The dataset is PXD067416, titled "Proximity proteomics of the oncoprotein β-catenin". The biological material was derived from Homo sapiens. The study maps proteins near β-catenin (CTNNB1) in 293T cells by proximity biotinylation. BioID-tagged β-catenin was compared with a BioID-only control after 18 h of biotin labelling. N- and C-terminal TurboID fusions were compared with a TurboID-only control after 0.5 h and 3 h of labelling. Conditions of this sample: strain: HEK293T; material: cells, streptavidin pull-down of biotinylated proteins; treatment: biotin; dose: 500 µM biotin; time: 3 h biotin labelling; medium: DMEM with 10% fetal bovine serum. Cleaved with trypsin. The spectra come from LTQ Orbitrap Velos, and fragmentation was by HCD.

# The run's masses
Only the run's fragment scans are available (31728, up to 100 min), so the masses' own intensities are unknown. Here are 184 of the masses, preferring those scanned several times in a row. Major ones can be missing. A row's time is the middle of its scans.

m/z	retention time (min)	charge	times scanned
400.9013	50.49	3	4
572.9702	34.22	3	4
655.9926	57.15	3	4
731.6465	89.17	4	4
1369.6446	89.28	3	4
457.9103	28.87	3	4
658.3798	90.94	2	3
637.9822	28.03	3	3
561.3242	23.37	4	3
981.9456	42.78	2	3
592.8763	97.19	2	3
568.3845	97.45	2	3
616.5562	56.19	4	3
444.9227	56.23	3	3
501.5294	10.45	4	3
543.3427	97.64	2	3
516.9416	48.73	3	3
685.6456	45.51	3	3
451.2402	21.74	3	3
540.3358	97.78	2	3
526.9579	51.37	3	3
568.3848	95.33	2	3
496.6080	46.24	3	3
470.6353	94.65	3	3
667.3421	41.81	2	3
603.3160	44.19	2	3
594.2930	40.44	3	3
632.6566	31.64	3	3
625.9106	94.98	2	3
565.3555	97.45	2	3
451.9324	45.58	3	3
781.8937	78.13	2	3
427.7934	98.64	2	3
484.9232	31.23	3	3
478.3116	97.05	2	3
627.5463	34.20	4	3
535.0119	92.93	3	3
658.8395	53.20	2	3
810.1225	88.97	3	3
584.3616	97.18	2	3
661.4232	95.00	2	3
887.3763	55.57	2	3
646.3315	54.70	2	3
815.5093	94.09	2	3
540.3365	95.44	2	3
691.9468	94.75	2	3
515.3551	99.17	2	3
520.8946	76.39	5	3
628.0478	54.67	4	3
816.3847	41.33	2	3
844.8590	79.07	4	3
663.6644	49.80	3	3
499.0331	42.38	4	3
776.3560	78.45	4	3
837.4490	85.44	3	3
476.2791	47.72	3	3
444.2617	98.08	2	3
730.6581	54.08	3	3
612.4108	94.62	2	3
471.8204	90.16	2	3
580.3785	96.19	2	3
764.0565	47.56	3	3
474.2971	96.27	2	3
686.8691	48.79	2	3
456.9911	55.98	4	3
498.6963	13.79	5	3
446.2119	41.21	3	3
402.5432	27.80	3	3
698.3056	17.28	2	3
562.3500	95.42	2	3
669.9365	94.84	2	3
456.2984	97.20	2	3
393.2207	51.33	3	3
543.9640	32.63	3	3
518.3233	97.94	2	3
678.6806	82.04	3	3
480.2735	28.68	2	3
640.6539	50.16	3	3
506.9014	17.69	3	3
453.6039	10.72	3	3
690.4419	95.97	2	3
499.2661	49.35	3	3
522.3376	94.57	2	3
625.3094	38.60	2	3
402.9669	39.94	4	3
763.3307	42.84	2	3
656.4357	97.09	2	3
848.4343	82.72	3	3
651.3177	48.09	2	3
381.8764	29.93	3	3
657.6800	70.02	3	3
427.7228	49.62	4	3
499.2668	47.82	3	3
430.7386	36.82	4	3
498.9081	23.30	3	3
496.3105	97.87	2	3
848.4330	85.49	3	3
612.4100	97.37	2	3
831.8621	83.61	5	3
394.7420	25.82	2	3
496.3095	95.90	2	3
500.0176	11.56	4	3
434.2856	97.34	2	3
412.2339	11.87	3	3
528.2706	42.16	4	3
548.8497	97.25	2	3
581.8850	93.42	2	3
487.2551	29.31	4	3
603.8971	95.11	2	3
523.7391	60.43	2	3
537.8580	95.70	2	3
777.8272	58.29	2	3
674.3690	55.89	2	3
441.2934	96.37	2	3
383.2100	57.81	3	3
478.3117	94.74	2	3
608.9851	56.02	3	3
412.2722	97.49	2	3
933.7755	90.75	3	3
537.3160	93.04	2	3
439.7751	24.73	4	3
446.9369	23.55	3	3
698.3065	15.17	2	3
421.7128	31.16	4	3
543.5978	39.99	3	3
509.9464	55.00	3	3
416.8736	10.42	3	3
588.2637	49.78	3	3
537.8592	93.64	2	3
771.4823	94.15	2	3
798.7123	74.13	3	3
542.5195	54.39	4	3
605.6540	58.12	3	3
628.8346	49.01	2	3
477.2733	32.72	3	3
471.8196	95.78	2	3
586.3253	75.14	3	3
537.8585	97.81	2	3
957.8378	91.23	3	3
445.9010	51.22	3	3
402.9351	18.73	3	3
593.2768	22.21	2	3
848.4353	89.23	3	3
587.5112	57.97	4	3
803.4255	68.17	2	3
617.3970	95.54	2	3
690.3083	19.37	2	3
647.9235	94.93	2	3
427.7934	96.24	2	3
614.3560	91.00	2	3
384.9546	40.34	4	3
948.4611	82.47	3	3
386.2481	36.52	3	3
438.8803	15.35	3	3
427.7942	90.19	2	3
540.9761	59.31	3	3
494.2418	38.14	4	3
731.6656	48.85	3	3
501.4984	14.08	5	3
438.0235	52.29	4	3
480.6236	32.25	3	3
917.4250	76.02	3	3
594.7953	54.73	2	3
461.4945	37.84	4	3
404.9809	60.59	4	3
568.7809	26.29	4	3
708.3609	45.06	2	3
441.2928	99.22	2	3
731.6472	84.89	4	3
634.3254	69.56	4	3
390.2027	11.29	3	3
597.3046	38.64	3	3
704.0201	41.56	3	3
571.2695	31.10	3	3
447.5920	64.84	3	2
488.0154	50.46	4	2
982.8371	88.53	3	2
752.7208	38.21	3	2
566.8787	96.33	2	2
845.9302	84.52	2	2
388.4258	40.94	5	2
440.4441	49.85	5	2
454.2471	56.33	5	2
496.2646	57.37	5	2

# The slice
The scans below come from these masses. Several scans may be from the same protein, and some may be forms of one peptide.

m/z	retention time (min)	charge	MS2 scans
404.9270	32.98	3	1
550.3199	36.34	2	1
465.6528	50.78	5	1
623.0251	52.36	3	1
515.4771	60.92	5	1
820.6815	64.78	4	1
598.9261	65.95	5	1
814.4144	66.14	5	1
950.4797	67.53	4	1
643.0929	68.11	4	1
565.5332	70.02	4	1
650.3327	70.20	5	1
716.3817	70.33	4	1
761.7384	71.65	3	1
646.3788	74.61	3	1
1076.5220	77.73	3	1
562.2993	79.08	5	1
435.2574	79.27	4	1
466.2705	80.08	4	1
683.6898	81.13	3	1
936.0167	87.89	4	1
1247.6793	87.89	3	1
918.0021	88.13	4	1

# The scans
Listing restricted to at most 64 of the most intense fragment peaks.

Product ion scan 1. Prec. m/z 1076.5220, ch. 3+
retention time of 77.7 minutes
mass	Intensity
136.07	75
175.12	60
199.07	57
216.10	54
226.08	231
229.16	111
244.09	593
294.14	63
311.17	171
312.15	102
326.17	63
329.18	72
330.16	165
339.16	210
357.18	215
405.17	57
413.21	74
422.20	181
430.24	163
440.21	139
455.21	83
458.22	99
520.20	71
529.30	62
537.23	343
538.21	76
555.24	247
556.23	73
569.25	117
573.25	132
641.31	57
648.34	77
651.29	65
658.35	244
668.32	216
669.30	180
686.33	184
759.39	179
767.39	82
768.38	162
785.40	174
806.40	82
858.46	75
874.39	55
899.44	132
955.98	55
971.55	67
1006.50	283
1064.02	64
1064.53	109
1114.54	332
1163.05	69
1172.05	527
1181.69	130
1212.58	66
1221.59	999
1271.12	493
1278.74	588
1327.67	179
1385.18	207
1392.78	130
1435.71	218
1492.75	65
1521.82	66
Peak labels: y1 +R = 175.12, y4 +PTG = 430.24, y5 +V = 529.30, y12²⁺ = 648.34, y15²⁺ +STQ = 806.40, y17²⁺ +GE = 899.44, y18²⁺ +L = 955.98, y19²⁺ +T = 1006.50, y20²⁺ +D = 1064.02, y21²⁺ +T = 1114.54, y22²⁺ +D = 1172.05, y24²⁺ +VV = 1271.12, y25²⁺ +L = 1327.67, y26²⁺ +D = 1385.18, y27²⁺ +T = 1435.71, b2 +EN = 244.09, b3 +L = 357.18, b4 +T = 458.22, b5 +D = 573.25, b6 +L = 686.33, b7 +V = 785.40, b22²⁺ = 1221.59, y4-NH3 = 413.21, y22-H2O²⁺ = 1163.05, b2-H2O = 226.08, b3-H2O = 339.16, b4-H2O = 440.21, b5-H2O = 555.24, b5-NH3 = 556.23, b6-H2O = 668.32, b6-NH3 = 669.30, b7-H2O = 767.39, b7-NH3 = 768.38, b22-H2O²⁺ = 1212.58, a2 = 216.10, a6 = 658.35, internal NLT-H2O = 311.17, internal LTD-H2O = 312.15, internal NLT = 329.18, internal LTD = 330.16, y20²⁺+i = 1064.53
Candidate: ENLTDLVVDTDTLGESTQPQREGAQVPTGR picked at isotope +1, probability 90%
From: Mediator of DNA damage checkpoint protein 1 (MDC1, Q14676)

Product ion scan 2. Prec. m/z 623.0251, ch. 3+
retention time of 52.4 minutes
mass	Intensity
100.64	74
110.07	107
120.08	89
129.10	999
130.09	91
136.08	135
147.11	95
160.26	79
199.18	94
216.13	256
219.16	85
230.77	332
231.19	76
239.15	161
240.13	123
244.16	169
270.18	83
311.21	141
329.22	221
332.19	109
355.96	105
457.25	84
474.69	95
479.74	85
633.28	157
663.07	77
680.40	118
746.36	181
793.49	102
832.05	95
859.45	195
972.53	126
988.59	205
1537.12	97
Peak labels: y1 +K = 147.11, y4 +GAG = 332.19, y7 +GED = 633.28, y8 +L = 746.36, y9 +L = 859.45, y10 +L = 972.53, b2 +SK = 216.13, b3 +L = 329.22, y1-H2O = 129.10, y1-NH3 = 130.09, b3-H2O = 311.21
Candidate: SKLPAGKNVLLLGEDGAGK, probability 90%
From: Cytoplasmic dynein 1 light intermediate chain 1 (DYNC1LI1, Q9Y6G9)

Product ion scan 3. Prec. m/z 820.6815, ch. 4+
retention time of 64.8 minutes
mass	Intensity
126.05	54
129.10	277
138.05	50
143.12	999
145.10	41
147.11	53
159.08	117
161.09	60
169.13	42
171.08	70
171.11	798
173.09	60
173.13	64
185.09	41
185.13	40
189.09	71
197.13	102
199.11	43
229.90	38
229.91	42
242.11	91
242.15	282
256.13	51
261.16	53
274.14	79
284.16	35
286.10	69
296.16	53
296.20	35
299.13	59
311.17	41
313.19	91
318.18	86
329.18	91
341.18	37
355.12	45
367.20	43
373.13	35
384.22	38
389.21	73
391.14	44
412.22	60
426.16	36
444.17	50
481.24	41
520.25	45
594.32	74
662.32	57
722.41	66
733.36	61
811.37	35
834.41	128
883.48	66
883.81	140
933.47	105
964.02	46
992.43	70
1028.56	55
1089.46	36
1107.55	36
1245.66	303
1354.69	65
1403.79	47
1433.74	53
Peak labels: y1 +K = 147.11, y2 +N = 261.16, y3 +G = 318.18, y4 +A = 389.21, y5 +M = 520.25, y7 +AA = 662.32, y8 +A = 733.36, y9 +T = 834.41, y10 +V = 933.47, y13 +PSK = 1245.66, y15 +ST = 1433.74, y20²⁺ = 964.02, y27³⁺ = 883.48, b2 +GI = 171.11, b3 +A = 242.15, b4 +S = 329.18, y1-H2O = 129.10, b4-H2O = 311.17, b5-H2O = 412.22, a2 = 143.12, internal TA-CO = 145.10, internal AS = 159.08, internal ST-CO = 161.09, internal PV-CO = 169.13, internal ST-H2O = 171.08, internal TA = 173.09, internal PS = 185.09, internal IA = 185.13, internal ST = 189.09, internal PV = 197.13, internal PT = 199.11, internal PPT = 296.16, internal PVV = 296.20, internal PSK = 313.19, internal PPTA = 367.20, internal STSD = 391.14, internal PPTAN = 481.24, internal PPTANI = 594.32, y27³⁺+i = 883.81
Candidate: GIASTSDPPTANIKPTPVVSTPSKVTAAAMAGNK, probability 99%
From: Nucleoprotein TPR (TPR, P12270)

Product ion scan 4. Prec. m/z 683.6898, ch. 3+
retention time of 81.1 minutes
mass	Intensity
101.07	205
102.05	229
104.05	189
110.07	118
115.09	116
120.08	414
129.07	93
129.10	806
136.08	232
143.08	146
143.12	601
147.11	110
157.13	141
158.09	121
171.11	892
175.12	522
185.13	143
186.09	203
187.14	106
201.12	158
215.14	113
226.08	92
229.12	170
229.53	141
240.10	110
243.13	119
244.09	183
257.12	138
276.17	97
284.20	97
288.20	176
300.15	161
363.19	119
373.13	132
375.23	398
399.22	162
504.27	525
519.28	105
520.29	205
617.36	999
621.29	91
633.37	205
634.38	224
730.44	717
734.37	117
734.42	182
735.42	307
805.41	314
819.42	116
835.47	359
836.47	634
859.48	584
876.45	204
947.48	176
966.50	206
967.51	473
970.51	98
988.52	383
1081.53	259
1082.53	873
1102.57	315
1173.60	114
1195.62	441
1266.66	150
Peak labels: y1 +R = 175.12, y2 +I = 288.20, y3 +S = 375.23, y4 +E = 504.27, y5 +L = 617.36, y6 +I = 730.44, y7 +E = 859.48, y8 +E = 988.52, y9 +N = 1102.57, y10 +A = 1173.60, b6 = 621.29, b7 +L = 734.37, b8 +A = 805.41, b9 +A = 876.45, b10 +A = 947.48, y1-NH3 = 158.09, y8-H2O = 970.51, internal AAN = 257.12, internal NEE = 373.13, immonium E = 102.05, immonium F = 120.08
Candidate: GSNKSFLAAANEEILESIR, probability 99%
From: Nucleosome-remodeling factor subunit BPTF (BPTF, Q12830)

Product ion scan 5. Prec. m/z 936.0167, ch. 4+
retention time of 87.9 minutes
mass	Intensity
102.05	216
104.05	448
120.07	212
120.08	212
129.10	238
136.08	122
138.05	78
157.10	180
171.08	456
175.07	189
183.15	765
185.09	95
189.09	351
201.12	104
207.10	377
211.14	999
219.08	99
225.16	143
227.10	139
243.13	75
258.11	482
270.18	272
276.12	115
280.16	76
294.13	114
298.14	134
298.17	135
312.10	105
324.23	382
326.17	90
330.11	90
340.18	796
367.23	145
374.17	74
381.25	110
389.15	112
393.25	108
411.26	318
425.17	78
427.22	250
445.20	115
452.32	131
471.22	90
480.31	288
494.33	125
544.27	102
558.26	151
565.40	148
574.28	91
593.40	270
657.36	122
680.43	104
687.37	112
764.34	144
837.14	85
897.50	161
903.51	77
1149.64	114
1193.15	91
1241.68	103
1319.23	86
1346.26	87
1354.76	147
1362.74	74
Peak labels: y1 +T = 120.07, y2 +S = 207.10, y3 +S = 294.13, y4 +M = 425.17, y7 +PLE = 764.34, b2 +VG = 157.10, b3 +L = 270.18, b4 +P = 367.23, b5 +L = 480.31, b6 +L = 593.40, b7 +S = 680.43, y1-H2O = 102.05, y2-H2O = 189.09, y3-H2O = 276.12, a2 = 129.10, a5 = 452.32, a6 = 565.40, internal LSP-H2O = 280.16, internal PEA = 298.14, internal LSP = 298.17, internal LPL = 324.23, internal PLE = 340.18, internal PEF = 374.17, internal GLPL = 381.25, internal PLLS = 411.26, internal LSPE = 427.22, internal PEAF = 445.20, internal PLEM = 471.22, internal PEAFV = 544.27, internal PLEMS = 558.26, internal PEAFVL = 657.36, immonium M = 104.05, immonium F = 120.08
Candidate: VGLPLLSPEFLLTGVLKQEAKPEAFVLSPLEMSST, probability 90%
From: Mediator of DNA damage checkpoint protein 1 (MDC1, Q14676)

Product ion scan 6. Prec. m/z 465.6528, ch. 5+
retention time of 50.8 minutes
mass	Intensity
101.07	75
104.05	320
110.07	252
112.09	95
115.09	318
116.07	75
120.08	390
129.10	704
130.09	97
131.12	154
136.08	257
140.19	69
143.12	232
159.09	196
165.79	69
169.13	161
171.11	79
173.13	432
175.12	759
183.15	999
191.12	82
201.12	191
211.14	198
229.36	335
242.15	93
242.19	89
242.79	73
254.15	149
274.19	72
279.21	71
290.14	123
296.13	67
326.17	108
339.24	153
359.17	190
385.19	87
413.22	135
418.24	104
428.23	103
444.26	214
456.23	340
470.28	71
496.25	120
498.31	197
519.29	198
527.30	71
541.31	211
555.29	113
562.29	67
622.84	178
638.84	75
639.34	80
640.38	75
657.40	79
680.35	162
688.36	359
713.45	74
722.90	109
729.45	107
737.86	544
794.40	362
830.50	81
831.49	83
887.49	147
Peak labels: y1 +R = 175.12, y2 +D = 290.14, y3 +K = 418.24, y4 +T = 519.29, y8 = 887.49, y11²⁺ +SNR = 622.84, y12²⁺ +D = 680.35, y13²⁺ +D = 737.86, y14²⁺ +L = 794.40, y15³⁺ +P = 562.29, b2 +LK = 242.19, b4 +MA = 444.26, b5 +P = 541.31, b6 +V = 640.38, internal PLD = 326.17, internal KMAP = 428.23, immonium M = 104.05, immonium R-NH3 = 112.09
Candidate: LKMAPVPLDDSNRPASLTKDR, probability 99%
From: Bcl-2-associated transcription factor 1 (BCLAF1, Q9NYF8)

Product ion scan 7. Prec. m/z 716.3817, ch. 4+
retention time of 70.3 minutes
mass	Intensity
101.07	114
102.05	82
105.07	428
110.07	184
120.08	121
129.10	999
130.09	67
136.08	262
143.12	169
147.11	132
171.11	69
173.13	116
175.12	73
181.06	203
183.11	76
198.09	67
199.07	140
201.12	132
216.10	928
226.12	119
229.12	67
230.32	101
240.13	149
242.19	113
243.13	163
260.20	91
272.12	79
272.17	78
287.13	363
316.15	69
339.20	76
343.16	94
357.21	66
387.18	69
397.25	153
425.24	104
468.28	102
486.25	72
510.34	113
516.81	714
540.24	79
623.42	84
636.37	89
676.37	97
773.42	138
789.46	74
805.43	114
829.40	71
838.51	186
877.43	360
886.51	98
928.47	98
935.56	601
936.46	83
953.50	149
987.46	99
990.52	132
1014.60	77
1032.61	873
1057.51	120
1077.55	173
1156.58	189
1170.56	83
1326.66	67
Peak labels: y1 +K = 147.11, y2 +I = 260.20, y3 +H = 397.25, y4 +I = 510.34, y5 +I = 623.42, y8 +GSA = 838.51, y9 +P = 935.56, y9²⁺ = 468.28, y10 +P = 1032.61, y10²⁺ = 516.81, b2 +SQ = 216.10, b3 +A = 287.13, y1-H2O = 129.10, y1-NH3 = 130.09, y2-H2O = 242.19, y10-H2O = 1014.60, b2-H2O = 198.09, b2-NH3 = 199.07, internal TV-CO = 173.13, internal TV-H2O = 183.11, internal TV = 201.12, internal DI = 229.12, internal TVD = 316.15, internal VEK-H2O = 339.20, internal DIN = 343.16, internal VEK = 357.21, internal EKE = 387.18, internal VEKE = 486.25, immonium Q = 101.07, immonium E = 102.05, immonium H = 110.07
Candidate: SQASTTVDINTQVEKEVPPGSAIIHIK, probability 90%
From: Mediator of DNA damage checkpoint protein 1 (MDC1, Q14676)

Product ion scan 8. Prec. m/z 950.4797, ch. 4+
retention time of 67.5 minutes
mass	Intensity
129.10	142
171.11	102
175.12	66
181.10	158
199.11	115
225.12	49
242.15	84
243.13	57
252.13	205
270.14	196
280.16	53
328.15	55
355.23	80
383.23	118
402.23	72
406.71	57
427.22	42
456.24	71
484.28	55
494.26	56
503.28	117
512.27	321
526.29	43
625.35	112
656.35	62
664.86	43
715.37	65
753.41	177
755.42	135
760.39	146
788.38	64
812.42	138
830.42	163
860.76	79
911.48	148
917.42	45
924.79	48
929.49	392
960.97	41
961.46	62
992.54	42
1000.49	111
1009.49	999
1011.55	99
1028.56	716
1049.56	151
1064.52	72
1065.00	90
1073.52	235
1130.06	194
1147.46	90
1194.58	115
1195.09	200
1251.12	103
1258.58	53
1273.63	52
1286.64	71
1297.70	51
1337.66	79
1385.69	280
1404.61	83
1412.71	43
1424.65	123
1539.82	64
Peak labels: y1 +R = 175.12, y7 = 760.39, y12 = 1273.63, y13²⁺ +R = 715.37, y18²⁺ = 960.97, y19²⁺ +P = 1009.49, y20²⁺ +Q = 1073.52, y21²⁺ +L = 1130.06, y22²⁺ +E = 1194.58, y23²⁺ +L = 1251.12, y24²⁺ +A = 1286.64, y26²⁺ +PT = 1385.69, b4 = 402.23, b5 +T = 503.28, b8 +PET = 830.42, b9 +V = 929.49, b10 +V = 1028.56, b13 +PTA = 1297.70, b15 +LE = 1539.82, y13-NH3 = 1412.71, y19-H2O²⁺ = 1000.49, y20-H2O²⁺ = 1064.52, y20-NH3²⁺ = 1065.00, b8-H2O = 812.42, b8-H2O²⁺ = 406.71, b9-H2O = 911.48, b9-H2O²⁺ = 456.24, internal TP-CO = 171.11, internal TP-H2O = 181.10, internal TP = 199.11, internal LE-H2O = 225.12, internal LQ = 242.15, internal LE = 243.13, internal PTA-H2O = 252.13, internal PTA = 270.14, internal TPE = 328.15, internal PTAL = 383.23, internal PETV = 427.22, internal LELQ = 484.28, internal PTALE = 512.27, internal PETVV = 526.29, internal PTALEL = 625.35, y18²⁺+i = 961.46, y22²⁺+i = 1195.09
Candidate: SSVKTPETVVPTALELQPSTSTDRPVTSEPTSQATR picked at isotope +1, probability 90%
From: Mediator of DNA damage checkpoint protein 1 (MDC1, Q14676)

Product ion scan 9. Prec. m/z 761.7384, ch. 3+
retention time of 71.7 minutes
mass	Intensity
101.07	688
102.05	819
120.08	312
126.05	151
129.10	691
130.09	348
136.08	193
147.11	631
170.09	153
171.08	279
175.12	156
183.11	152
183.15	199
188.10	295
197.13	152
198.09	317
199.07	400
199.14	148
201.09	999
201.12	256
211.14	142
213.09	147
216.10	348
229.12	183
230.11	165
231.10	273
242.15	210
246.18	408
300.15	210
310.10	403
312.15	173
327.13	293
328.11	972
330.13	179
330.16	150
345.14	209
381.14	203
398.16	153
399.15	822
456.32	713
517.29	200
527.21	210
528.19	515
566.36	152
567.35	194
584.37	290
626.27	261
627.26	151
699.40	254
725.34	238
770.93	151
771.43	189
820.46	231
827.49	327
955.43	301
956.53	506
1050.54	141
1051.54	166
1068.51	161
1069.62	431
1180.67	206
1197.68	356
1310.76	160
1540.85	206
Peak labels: y1 +K = 147.11, y2 +V = 246.18, y4 +PL = 456.32, y5 +Q = 584.37, y6 +D = 699.40, y7 +K = 827.49, y8 +E = 956.53, y9 +L = 1069.62, y10 +Q = 1197.68, y11 +I = 1310.76, y13 +TE = 1540.85, y13²⁺ = 770.93, y14²⁺ +V = 820.46, b2 +QS = 216.10, b3 +E = 345.14, y1-H2O = 129.10, y1-NH3 = 130.09, y5-NH3 = 567.35, b2-H2O = 198.09, b2-NH3 = 199.07, b3-H2O = 327.13, b3-NH3 = 328.11, b4-H2O = 398.16, b4-NH3 = 399.15, b5-H2O = 527.21, b5-NH3 = 528.19, b6-H2O = 626.27, b6-NH3 = 627.26, b7-H2O = 725.34, b9-H2O = 955.43, b10-H2O = 1068.51, a1 = 101.07, a2 = 188.10, internal VT-H2O = 183.11, internal PL-CO = 183.15, internal VV = 199.14, internal EA = 201.09, internal VT = 201.12, internal PL = 211.14, internal TE-H2O = 213.09, internal EV = 229.12, internal TE = 231.10, internal IQ = 242.15, internal AEV = 300.15, internal VTE-H2O = 312.15, internal EAE = 330.13, internal VTE = 330.16, immonium E = 102.05, y13²⁺+i = 771.43
Candidate: QSEAEVVTEIQLEKDQPLVK, probability 99%
From: Mediator of DNA damage checkpoint protein 1 (MDC1, Q14676)

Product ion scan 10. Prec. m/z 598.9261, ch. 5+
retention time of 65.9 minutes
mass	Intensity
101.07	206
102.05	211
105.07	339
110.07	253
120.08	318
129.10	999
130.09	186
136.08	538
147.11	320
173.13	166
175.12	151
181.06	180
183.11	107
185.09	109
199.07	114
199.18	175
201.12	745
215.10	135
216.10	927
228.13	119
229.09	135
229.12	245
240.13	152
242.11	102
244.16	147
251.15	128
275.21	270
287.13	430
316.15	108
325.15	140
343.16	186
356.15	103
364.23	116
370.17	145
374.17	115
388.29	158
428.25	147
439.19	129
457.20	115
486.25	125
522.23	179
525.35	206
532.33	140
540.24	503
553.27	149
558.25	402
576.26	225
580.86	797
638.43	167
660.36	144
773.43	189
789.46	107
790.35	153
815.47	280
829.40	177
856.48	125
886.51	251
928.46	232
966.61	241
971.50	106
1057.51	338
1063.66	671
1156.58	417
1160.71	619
Relative to scan 7, this peptide measures about 128.10 Da heavier. Recurring here: that scan's b2, b3 and y1. Shifted by that mass: scan 7's y2 to 388.29 (y3 here), y3 to 525.35 (y4 here), y4 to 638.43 (y5 here), y8 to 966.61 (y9 here), y9 to 1063.66 (y10 here).
Peak labels: y1 +K = 147.11, y2 +K = 275.21, y3 +I = 388.29, y4 +H = 525.35, y5 +I = 638.43, y9 = 966.61, y10 +P = 1063.66, y10²⁺ = 532.33, y11 +P = 1160.71, y11²⁺ = 580.86, b2 +SQ = 216.10, b3 +A = 287.13, b4 +S = 374.17, b6 +TT = 576.26, b8 +VD = 790.35, y1-H2O = 129.10, y1-NH3 = 130.09, b2-NH3 = 199.07, b4-H2O = 356.15, b5-H2O = 457.20, b6-H2O = 558.25, internal TV-CO = 173.13, internal TV-H2O = 183.11, internal TV = 201.12, internal VD = 215.10, internal IN = 228.13, internal DI = 229.12, internal PGS = 242.11, internal IH = 251.15, internal TVD = 316.15, internal DIN = 343.16, internal IIH = 364.23, internal VEKE = 486.25, immonium Q = 101.07, immonium E = 102.05, immonium H = 110.07
Candidate: SQASTTVDINTQVEKEVPPGSAIIHIKK, probability 90%
From: Mediator of DNA damage checkpoint protein 1 (MDC1, Q14676)

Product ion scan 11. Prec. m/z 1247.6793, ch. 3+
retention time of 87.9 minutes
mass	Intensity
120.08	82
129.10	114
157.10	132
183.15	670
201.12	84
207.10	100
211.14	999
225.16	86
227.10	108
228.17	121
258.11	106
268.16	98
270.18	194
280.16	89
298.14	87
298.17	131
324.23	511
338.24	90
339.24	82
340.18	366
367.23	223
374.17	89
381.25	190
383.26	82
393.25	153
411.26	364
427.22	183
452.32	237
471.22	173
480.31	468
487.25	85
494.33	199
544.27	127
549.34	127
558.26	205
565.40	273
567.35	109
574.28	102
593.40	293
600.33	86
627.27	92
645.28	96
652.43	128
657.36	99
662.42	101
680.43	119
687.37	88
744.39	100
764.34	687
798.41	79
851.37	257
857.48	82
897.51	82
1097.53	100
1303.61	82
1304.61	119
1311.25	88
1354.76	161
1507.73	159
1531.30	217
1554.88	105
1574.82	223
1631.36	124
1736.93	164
Same neutral mass as scan 5, in a different charge state and at about the same time. Shared peaks include scan 5's b2, b3, b4, b5, b6, b7, y2 and y7.
Peak labels: y2 +ST = 207.10, y7 = 764.34, y8 +S = 851.37, y14 = 1507.73, y28²⁺ = 1531.30, y29²⁺ +S = 1574.82, y30²⁺ +L = 1631.36, b2 +VG = 157.10, b3 +L = 270.18, b4 +P = 367.23, b5 +L = 480.31, b6 +L = 593.40, b7 +S = 680.43, b7-H2O = 662.42, a2 = 129.10, a4 = 339.24, a5 = 452.32, a6 = 565.40, a7 = 652.43, internal GLP = 268.16, internal LSP-H2O = 280.16, internal PEA = 298.14, internal LSP = 298.17, internal LPL = 324.23, internal PLE = 340.18, internal PEF = 374.17, internal GLPL = 381.25, internal PLLS = 411.26, internal LSPE = 427.22, internal PLEM = 471.22, internal PEFL = 487.25, internal PEAFV = 544.27, internal PLEMS = 558.26, internal PEFLL = 600.33, internal PLEMSS = 645.28, internal PEAFVL = 657.36, immonium F = 120.08
Candidate: VGLPLLSPEFLLTGVLKQEAKPEAFVLSPLEMSST, probability 90%
From: Mediator of DNA damage checkpoint protein 1 (MDC1, Q14676)

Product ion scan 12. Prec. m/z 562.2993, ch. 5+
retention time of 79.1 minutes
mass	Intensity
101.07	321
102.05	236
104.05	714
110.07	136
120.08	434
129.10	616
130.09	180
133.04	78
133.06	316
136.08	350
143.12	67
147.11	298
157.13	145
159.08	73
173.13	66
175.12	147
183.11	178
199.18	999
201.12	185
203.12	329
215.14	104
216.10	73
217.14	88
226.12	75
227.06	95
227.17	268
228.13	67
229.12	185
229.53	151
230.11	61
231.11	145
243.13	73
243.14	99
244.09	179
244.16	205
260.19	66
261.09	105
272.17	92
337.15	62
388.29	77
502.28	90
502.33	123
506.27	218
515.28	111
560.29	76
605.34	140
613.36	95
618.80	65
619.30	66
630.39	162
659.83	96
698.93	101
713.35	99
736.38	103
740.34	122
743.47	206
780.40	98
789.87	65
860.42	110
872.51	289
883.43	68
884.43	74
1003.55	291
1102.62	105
Peak labels: y1 +K = 147.11, y2 +L = 260.19, y3 +K = 388.29, y4 +N = 502.33, y5 +Q = 630.39, y6 +L = 743.47, y7 +E = 872.51, y8 +M = 1003.55, y8²⁺ = 502.28, y9 +V = 1102.62, b2 +LL = 227.17, b8 = 884.43, y1-H2O = 129.10, y1-NH3 = 130.09, y5-NH3 = 613.36, a2 = 199.18, immonium Q = 101.07, immonium E = 102.05, immonium M = 104.05, immonium H = 110.07
Candidate: LLDQGEDLRHGLETQVMELQNKLK, probability 90%
From: Cingulin (CGN, Q9P2M7)

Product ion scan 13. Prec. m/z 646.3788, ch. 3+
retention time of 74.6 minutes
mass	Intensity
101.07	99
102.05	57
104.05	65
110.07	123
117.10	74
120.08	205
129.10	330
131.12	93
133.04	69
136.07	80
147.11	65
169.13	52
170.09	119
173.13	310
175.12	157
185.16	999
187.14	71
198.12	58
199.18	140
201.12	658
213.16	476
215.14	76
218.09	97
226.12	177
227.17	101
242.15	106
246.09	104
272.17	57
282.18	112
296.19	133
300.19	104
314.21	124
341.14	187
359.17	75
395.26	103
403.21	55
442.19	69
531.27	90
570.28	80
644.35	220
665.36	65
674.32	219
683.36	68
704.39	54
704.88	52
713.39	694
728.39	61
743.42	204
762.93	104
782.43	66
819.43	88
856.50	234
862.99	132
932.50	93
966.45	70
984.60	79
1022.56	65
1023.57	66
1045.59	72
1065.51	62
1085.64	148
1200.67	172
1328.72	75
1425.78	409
Peak labels: y1 +R = 175.12, y2 +P = 272.17, y3 +M = 403.21, y4 +Q = 531.27, y5 +L = 644.35, y6 +V = 743.42, y7 +L = 856.50, y8 +K = 984.60, y9 +T = 1085.64, y10 +D = 1200.67, y11 +Q = 1328.72, y12 +P = 1425.78, y12²⁺ = 713.39, y13²⁺ +V = 762.93, y15²⁺ +TV = 862.99, b2 +IV = 213.16, b3 +T = 314.21, y12-H2O²⁺ = 704.39, y12-NH3²⁺ = 704.88, b3-H2O = 296.19, b4-H2O = 395.26, a2 = 185.16, internal VT-CO = 173.13, internal PQ-CO = 198.12, internal VT = 201.12, internal PQ = 226.12, internal LQ = 242.15, internal VTV-H2O = 282.18, internal VTV = 300.19, internal PQD = 341.14, internal PQDT = 442.19, internal PQDTK = 570.28, internal PQDTKL = 683.36, immonium Q = 101.07, immonium M = 104.05
Candidate: IVTVVPQDTKLVLQMPR, probability 99%
From: Elongator complex protein 1 (ELP1, O95163)

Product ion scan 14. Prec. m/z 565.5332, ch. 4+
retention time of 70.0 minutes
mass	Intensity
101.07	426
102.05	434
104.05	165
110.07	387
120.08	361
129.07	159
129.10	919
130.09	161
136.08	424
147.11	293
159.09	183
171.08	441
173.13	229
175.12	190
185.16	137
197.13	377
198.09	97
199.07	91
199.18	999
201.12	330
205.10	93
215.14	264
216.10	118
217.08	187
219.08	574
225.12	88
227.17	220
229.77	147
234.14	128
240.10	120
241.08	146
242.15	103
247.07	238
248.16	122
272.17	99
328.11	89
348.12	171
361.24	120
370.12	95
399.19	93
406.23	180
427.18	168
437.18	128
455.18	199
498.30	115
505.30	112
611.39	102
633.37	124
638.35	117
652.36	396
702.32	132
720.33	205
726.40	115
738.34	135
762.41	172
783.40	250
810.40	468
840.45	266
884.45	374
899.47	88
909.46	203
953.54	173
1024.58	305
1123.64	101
Peak labels: y1 +K = 147.11, y5 = 638.35, y7 +GD = 810.40, y8 +V = 909.46, b2 +ES = 217.08, b4 +HT = 455.18, b7 +PVS = 738.34, y1-H2O = 129.10, y1-NH3 = 130.09, b2-H2O = 199.07, b4-H2O = 437.18, b7-H2O = 720.33, a1 = 102.05, immonium Q = 101.07, immonium H = 110.07, immonium F = 120.08
Candidate: ESHTPVSIQEEIVGDFKSEK, probability 90%
From: Nucleosome-remodeling factor subunit BPTF (BPTF, Q12830)

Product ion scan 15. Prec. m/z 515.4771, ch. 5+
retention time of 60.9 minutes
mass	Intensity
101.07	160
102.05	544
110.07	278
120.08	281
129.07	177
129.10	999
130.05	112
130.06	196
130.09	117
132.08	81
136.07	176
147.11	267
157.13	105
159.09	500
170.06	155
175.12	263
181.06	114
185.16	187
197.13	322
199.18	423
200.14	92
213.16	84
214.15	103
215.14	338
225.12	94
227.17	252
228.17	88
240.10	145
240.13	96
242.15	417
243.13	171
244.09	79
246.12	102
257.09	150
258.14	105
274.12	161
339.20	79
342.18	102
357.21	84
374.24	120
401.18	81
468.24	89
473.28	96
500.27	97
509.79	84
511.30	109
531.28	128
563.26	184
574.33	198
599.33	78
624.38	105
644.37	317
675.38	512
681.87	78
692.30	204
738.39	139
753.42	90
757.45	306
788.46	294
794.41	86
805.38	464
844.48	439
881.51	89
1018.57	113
Peak labels: y1 +K = 147.11, y3 +NL = 374.24, y4 +H = 511.30, y5 +I = 624.38, y6 +E = 753.42, y7 +K = 881.51, y8 +H = 1018.57, y8²⁺ = 509.79, y12²⁺ = 738.39, b2 +VK = 228.17, b3 +E = 357.21, b5 +LE = 599.33, y1-H2O = 129.10, y1-NH3 = 130.09, y13-NH3²⁺ = 794.41, b3-H2O = 339.20, immonium Q = 101.07, immonium E = 102.05, immonium H = 110.07
Candidate: VKELEEQLENETLHKEIHNLK, probability 99%
From: Shootin-1 (SHTN1, A0MZ66)

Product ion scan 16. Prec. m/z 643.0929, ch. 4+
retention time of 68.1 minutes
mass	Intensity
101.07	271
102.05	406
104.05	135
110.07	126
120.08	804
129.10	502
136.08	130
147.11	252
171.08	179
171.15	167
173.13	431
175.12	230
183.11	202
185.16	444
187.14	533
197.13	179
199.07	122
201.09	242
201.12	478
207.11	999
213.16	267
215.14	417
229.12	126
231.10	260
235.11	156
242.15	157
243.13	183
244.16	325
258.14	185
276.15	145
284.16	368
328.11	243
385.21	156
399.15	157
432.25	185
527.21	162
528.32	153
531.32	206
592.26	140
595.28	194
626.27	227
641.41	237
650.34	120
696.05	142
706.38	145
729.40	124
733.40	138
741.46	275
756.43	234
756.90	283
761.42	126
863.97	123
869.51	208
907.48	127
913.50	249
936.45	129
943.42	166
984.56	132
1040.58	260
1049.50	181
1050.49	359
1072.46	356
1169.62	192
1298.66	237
Peak labels: y1 +R = 175.12, y3 +KE = 432.25, y4 +V = 531.32, y6 +PL = 741.46, y7 +Q = 869.51, y15²⁺ = 913.50, y12-NH3²⁺ = 733.40, b2-NH3 = 199.07, b3-NH3 = 328.11, b4-NH3 = 399.15, b5-H2O = 527.21, b6-H2O = 626.27, a1 = 101.07, immonium E = 102.05
Candidate: QSEAEVVTEIQLEKDQPLVKER picked at isotope +1, probability 90%
From: Mediator of DNA damage checkpoint protein 1 (MDC1, Q14676)

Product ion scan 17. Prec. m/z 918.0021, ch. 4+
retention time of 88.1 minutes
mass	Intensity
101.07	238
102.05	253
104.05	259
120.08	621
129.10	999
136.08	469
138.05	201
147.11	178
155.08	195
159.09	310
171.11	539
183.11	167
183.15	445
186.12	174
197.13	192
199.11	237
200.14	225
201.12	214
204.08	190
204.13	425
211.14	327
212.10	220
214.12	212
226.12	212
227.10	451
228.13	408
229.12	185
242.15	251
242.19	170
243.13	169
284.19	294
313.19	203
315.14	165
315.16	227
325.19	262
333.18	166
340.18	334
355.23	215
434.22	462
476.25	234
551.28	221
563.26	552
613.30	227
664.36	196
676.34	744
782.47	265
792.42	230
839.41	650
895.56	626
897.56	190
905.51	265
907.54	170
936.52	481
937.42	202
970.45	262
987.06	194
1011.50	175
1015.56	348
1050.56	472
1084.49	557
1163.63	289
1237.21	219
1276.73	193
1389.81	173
Peak labels: y1 +K = 147.11, y2 +G = 204.13, y3 +E = 333.18, y4 +T = 434.22, y5 +E = 563.26, y6 +I = 676.34, y7 +Y = 839.41, y8 +M = 970.45, y9 +N = 1084.49, b2 +IK = 242.19, b7 = 782.47, b8 +L = 895.56, y1-H2O = 129.10, y2-H2O = 186.12, y3-H2O = 315.16, internal VVN = 313.19, internal ELP = 340.18, immonium Q = 101.07, immonium E = 102.05, immonium M = 104.05, immonium Y = 136.08, immonium W = 159.09
Candidate: IKVVNVELPIEANLVWQLGKDLLNMYIETEGK, probability 90%
From: Heat shock protein 105 kDa (HSPH1, Q92598)

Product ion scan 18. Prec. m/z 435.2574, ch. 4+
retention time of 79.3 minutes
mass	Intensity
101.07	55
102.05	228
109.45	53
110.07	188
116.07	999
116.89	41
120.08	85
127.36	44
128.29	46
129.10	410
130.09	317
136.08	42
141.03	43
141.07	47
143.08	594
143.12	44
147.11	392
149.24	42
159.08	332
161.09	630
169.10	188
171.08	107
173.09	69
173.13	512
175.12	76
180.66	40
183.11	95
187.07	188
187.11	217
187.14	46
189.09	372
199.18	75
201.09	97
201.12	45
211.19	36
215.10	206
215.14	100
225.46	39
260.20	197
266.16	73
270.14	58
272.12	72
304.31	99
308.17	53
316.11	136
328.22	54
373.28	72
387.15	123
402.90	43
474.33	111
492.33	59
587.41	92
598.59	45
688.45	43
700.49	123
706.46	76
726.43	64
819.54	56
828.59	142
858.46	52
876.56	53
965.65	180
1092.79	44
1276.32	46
Peak labels: y1 +K = 147.11, y2 +I = 260.20, y3 +L = 373.28, y3²⁺ = 187.14, y4 +T = 474.33, y5 +L = 587.41, y6 +L = 700.49, y7 +K = 828.59, y8 +H = 965.65, b2 +ST = 189.09, y1-H2O = 129.10, y1-NH3 = 130.09, b2-H2O = 171.08, b3-H2O = 270.14, a2 = 161.09, internal AEA = 272.12, internal AVH = 308.17, internal DAE = 316.11, internal LLT = 328.22, internal DAEA = 387.15, internal HKLL = 492.33, immonium E = 102.05, immonium H = 110.07
Candidate: STVDAEAVHKLLTLIK, probability 99%
From: DNA mismatch repair protein Msh6 (MSH6, P52701)

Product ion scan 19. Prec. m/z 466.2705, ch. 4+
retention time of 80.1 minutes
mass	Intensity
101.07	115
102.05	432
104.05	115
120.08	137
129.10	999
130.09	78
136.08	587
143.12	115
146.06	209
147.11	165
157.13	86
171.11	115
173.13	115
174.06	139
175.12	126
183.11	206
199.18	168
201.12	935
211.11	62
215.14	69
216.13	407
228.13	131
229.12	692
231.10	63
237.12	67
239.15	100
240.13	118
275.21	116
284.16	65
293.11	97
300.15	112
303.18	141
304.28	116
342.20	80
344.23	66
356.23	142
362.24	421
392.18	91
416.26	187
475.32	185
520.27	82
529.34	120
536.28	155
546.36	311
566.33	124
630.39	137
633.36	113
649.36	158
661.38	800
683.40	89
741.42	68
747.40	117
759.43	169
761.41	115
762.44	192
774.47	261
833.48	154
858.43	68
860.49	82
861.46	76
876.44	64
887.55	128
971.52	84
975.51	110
Peak labels: y1 +K = 147.11, y2 +K = 275.21, y3 +S = 362.24, y4 +L = 475.32, y5 +A = 546.36, y6 +D = 661.38, y7 +I = 774.47, y8 +L = 887.55, b2 +VE = 229.12, b6 = 683.40, b8 +YE = 975.51, y1-H2O = 129.10, y1-NH3 = 130.09, y3-H2O = 344.23, y13-NH3²⁺ = 759.43, b2-H2O = 211.11, b5-H2O = 566.33, b5-NH3²⁺ = 284.16, a2 = 201.12, internal SK = 216.13, internal VQ = 228.13, internal YE = 293.11, internal IDA = 300.15, internal LID = 342.20, internal VQK = 356.23, internal VYE = 392.18, internal KVYE = 520.27, immonium Q = 101.07, immonium E = 102.05, immonium Y = 136.08
Candidate: VEVQKVYELIDALSKK, probability 99%
From: Rabenosyn-5 (RBSN, Q9H1K0)

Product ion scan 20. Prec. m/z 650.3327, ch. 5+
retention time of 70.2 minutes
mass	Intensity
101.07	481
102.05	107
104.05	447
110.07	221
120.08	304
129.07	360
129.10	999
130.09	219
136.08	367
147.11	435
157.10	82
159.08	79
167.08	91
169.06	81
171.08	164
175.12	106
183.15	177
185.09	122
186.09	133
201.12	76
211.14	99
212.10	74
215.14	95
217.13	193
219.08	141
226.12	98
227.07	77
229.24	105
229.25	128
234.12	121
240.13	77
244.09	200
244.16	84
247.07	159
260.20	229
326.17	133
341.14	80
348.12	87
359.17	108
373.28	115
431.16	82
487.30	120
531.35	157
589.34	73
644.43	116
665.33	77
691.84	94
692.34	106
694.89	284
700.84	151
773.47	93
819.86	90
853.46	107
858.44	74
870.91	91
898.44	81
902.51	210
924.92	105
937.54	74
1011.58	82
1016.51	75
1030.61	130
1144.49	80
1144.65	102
Peak labels: y1 +K = 147.11, y2 +L = 260.20, y3 +I = 373.28, y5 +SA = 531.35, y6 +L = 644.43, y7 +E = 773.47, y8 +E = 902.51, y9 +K = 1030.61, y10 +N = 1144.65, y12²⁺ +PF = 694.89, b2 +MD = 247.07, b3 +T = 348.12, b13²⁺ = 665.33, b14²⁺ +A = 700.84, y1-H2O = 129.10, y1-NH3 = 130.09, b4-H2O = 431.16, b7-H2O²⁺ = 359.17, b14-H2O²⁺ = 691.84, b18-H2O²⁺ = 870.91, a2 = 219.08, internal PS-CO = 157.10, internal TG = 159.08, internal PS-H2O = 167.08, internal PS = 185.09, internal TV = 201.12, immonium E = 102.05, immonium M = 104.05, immonium H = 110.07, immonium F = 120.08, b14-H2O²⁺+i = 692.34
Candidate: MDTTGKTVLHTGSAPSSSTPFNKEELSAILK, probability 90%
From: Chromodomain-helicase-DNA-binding protein 1 (CHD1, O14646)

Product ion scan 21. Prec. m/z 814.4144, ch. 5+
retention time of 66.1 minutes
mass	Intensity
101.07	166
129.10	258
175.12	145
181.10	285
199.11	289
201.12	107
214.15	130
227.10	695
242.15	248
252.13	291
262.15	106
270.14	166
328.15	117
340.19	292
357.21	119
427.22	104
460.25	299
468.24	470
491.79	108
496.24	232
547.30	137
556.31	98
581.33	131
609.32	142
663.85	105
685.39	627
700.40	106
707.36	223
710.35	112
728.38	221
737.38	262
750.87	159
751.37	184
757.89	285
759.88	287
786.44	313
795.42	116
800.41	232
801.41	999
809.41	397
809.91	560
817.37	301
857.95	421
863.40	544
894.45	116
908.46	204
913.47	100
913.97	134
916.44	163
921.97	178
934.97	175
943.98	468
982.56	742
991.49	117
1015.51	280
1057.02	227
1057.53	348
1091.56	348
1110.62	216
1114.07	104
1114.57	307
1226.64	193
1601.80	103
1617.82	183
Peak labels: y1 +R = 175.12, y2 +S = 262.15, y4 +PT = 460.25, y6 +PK = 685.39, y7 +T = 786.44, y9 +PV = 982.56, y9²⁺ = 491.79, y10 +Q = 1110.62, y12²⁺ +TD = 663.85, y13²⁺ +S = 707.36, y14²⁺ +T = 757.89, y15 +S = 1601.80, y15²⁺ = 801.41, y17²⁺ +QI = 921.97, y20²⁺ +PEL = 1091.56, b8 = 863.40, b9 +K = 991.49, b13²⁺ = 710.35, b14²⁺ +V = 759.88, b15 +V = 1617.82, b15²⁺ = 809.41, b17²⁺ +PT = 908.46, b18²⁺ +A = 943.98, b20²⁺ +PE = 1057.02, y10-NH3²⁺ = 547.30, y17-NH3²⁺ = 913.47, b14-H2O²⁺ = 750.87, b15-H2O²⁺ = 800.41, b18-H2O²⁺ = 934.97, internal TP-H2O = 181.10, internal TP = 199.11, internal TV = 201.12, internal LQ-CO = 214.15, internal PE = 227.10, internal LQ = 242.15, internal PTA-H2O = 252.13, internal PTA = 270.14, internal TPE = 328.15, internal PEL = 340.19, internal PETV = 427.22, internal PELQ = 468.24, internal PTAPE = 496.24, internal PELQI = 581.33, internal PTAPEL = 609.32, immonium Q = 101.07, b14-H2O²⁺+i = 751.37, b15²⁺+i = 809.91, y17-NH3²⁺+i = 913.97, b20²⁺+i = 1057.53
Candidate: SRTNMSSVKTPETVVPTAPELQISTSTDQPVTPKPTSR, probability 90%
From: Mediator of DNA damage checkpoint protein 1 (MDC1, Q14676)

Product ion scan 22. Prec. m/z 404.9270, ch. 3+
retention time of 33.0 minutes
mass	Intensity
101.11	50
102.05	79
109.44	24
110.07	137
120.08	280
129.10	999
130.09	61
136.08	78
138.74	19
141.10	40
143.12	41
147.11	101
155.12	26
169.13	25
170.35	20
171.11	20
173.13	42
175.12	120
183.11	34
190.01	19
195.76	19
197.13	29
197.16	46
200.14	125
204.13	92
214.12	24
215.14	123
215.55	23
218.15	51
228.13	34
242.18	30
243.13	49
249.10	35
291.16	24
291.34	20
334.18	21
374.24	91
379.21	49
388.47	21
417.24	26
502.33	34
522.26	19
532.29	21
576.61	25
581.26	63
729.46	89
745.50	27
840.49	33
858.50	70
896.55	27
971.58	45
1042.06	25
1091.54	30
Peak labels: y1 +K = 147.11, y2 +G = 204.13, y4 +GI = 374.24, y5 +K = 502.33, y8 +GGI = 729.46, y9 +E = 858.50, y10 +L = 971.58, b2 +IK = 242.18, b9 = 896.55, y1-H2O = 129.10, y1-NH3 = 130.09, y9-H2O = 840.49, b3-H2O²⁺ = 169.13, immonium K = 101.11, immonium E = 102.05
Candidate: IKLEGGIKGIGK, probability 99%
From: Nucleosome-remodeling factor subunit BPTF (BPTF, Q12830)

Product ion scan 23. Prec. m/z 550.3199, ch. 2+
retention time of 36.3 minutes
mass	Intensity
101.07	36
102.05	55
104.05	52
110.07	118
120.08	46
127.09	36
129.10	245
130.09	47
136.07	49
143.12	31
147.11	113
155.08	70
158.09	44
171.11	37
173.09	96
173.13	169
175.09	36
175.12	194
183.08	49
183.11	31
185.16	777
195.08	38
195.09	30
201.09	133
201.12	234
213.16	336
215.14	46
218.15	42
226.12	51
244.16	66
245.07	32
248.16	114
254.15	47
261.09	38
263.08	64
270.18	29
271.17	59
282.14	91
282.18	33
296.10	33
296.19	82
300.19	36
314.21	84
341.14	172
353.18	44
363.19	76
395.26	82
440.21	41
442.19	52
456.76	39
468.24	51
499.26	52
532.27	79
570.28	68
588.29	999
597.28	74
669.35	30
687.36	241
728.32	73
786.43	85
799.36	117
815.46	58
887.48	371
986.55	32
Against scan 13, this peptide measures about 837.49 Da lighter. Recurring here: that scan's b2 and b3. Shifted by that mass: scan 13's y8 to 147.11 (y1 here), y9 to 248.16 (y2 here), y10 to 363.19 (y3 here), y12 to 588.29 (y5 here).
Peak labels: y1 +K = 147.11, y2 +T = 248.16, y3 +D = 363.19, y5 +PQ = 588.29, y6 +V = 687.36, y7 +V = 786.43, y8 +T = 887.48, y9 +V = 986.55, b2 +IV = 213.16, b3 +T = 314.21, y1-H2O = 129.10, y1-NH3 = 130.09, y5-H2O = 570.28, y6-H2O = 669.35, b3-H2O = 296.19, b4-H2O = 395.26, a2 = 185.16, internal VT-CO = 173.13, internal VT-H2O = 183.11, internal VT = 201.12, internal PQ = 226.12, internal VTV-H2O = 282.18, internal VTV = 300.19, internal PQD = 341.14, internal VPQD = 440.21, internal PQDT = 442.19, immonium Q = 101.07
Candidate: IVTVVPQDTK, probability 99%
From: Elongator complex protein 1 (ELP1, O95163)

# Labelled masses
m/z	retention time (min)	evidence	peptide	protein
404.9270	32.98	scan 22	IKLEGGIKGIGK	BPTF
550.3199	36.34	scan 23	IVTVVPQDTK	ELP1
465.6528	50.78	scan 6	LKMAPVPLDDSNRPASLTKDR	BCLAF1
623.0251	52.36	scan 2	SKLPAGKNVLLLGEDGAGK	DYNC1LI1
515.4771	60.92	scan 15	VKELEEQLENETLHKEIHNLK	SHTN1
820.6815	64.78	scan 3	GIASTSDPPTANIKPTPVVSTPSKVTAAAMAGNK	TPR
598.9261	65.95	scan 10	SQASTTVDINTQVEKEVPPGSAIIHIKK	MDC1
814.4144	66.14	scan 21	SRTNMSSVKTPETVVPTAPELQISTSTDQPVTPKPTSR	MDC1
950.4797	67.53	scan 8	SSVKTPETVVPTALELQPSTSTDRPVTSEPTSQATR picked at isotope +1	MDC1
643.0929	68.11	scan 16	QSEAEVVTEIQLEKDQPLVKER picked at isotope +1	MDC1
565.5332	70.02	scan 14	ESHTPVSIQEEIVGDFKSEK	BPTF
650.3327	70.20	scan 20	MDTTGKTVLHTGSAPSSSTPFNKEELSAILK	CHD1
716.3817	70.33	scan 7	SQASTTVDINTQVEKEVPPGSAIIHIK	MDC1
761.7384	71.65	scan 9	QSEAEVVTEIQLEKDQPLVK	MDC1
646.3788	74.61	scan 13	IVTVVPQDTKLVLQMPR	ELP1
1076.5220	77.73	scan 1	ENLTDLVVDTDTLGESTQPQREGAQVPTGR picked at isotope +1	MDC1
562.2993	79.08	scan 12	LLDQGEDLRHGLETQVMELQNKLK	CGN
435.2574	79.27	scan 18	STVDAEAVHKLLTLIK	MSH6
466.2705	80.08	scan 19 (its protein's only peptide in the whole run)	VEVQKVYELIDALSKK	RBSN (rests on one peptide)
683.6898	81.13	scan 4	GSNKSFLAAANEEILESIR	BPTF
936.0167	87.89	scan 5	VGLPLLSPEFLLTGVLKQEAKPEAFVLSPLEMSST	MDC1
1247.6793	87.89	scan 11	VGLPLLSPEFLLTGVLKQEAKPEAFVLSPLEMSST	MDC1
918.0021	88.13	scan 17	IKVVNVELPIEANLVWQLGKDLLNMYIETEGK	HSPH1

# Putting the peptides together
- Scans 1, 5, 7, 8, 9, 10, 11, 16 and 21: 8 peptides of Mediator of DNA damage checkpoint protein 1 (MDC1, Q14676). These scans cover residues 247-268, 513-540, 643-672, 1194-1229, 1312-1349 and 2055-2089 of its 2089 residues.
- Scans 4, 14 and 22: 3 peptides of Nucleosome-remodeling factor subunit BPTF (BPTF, Q12830). These scans cover residues 543-561, 736-755 and 1208-1219 of its 3046 residues.
- Scans 13 and 23: 2 peptides of Elongator complex protein 1 (ELP1, O95163). These scans cover residues 697-713 of its 1332 residues.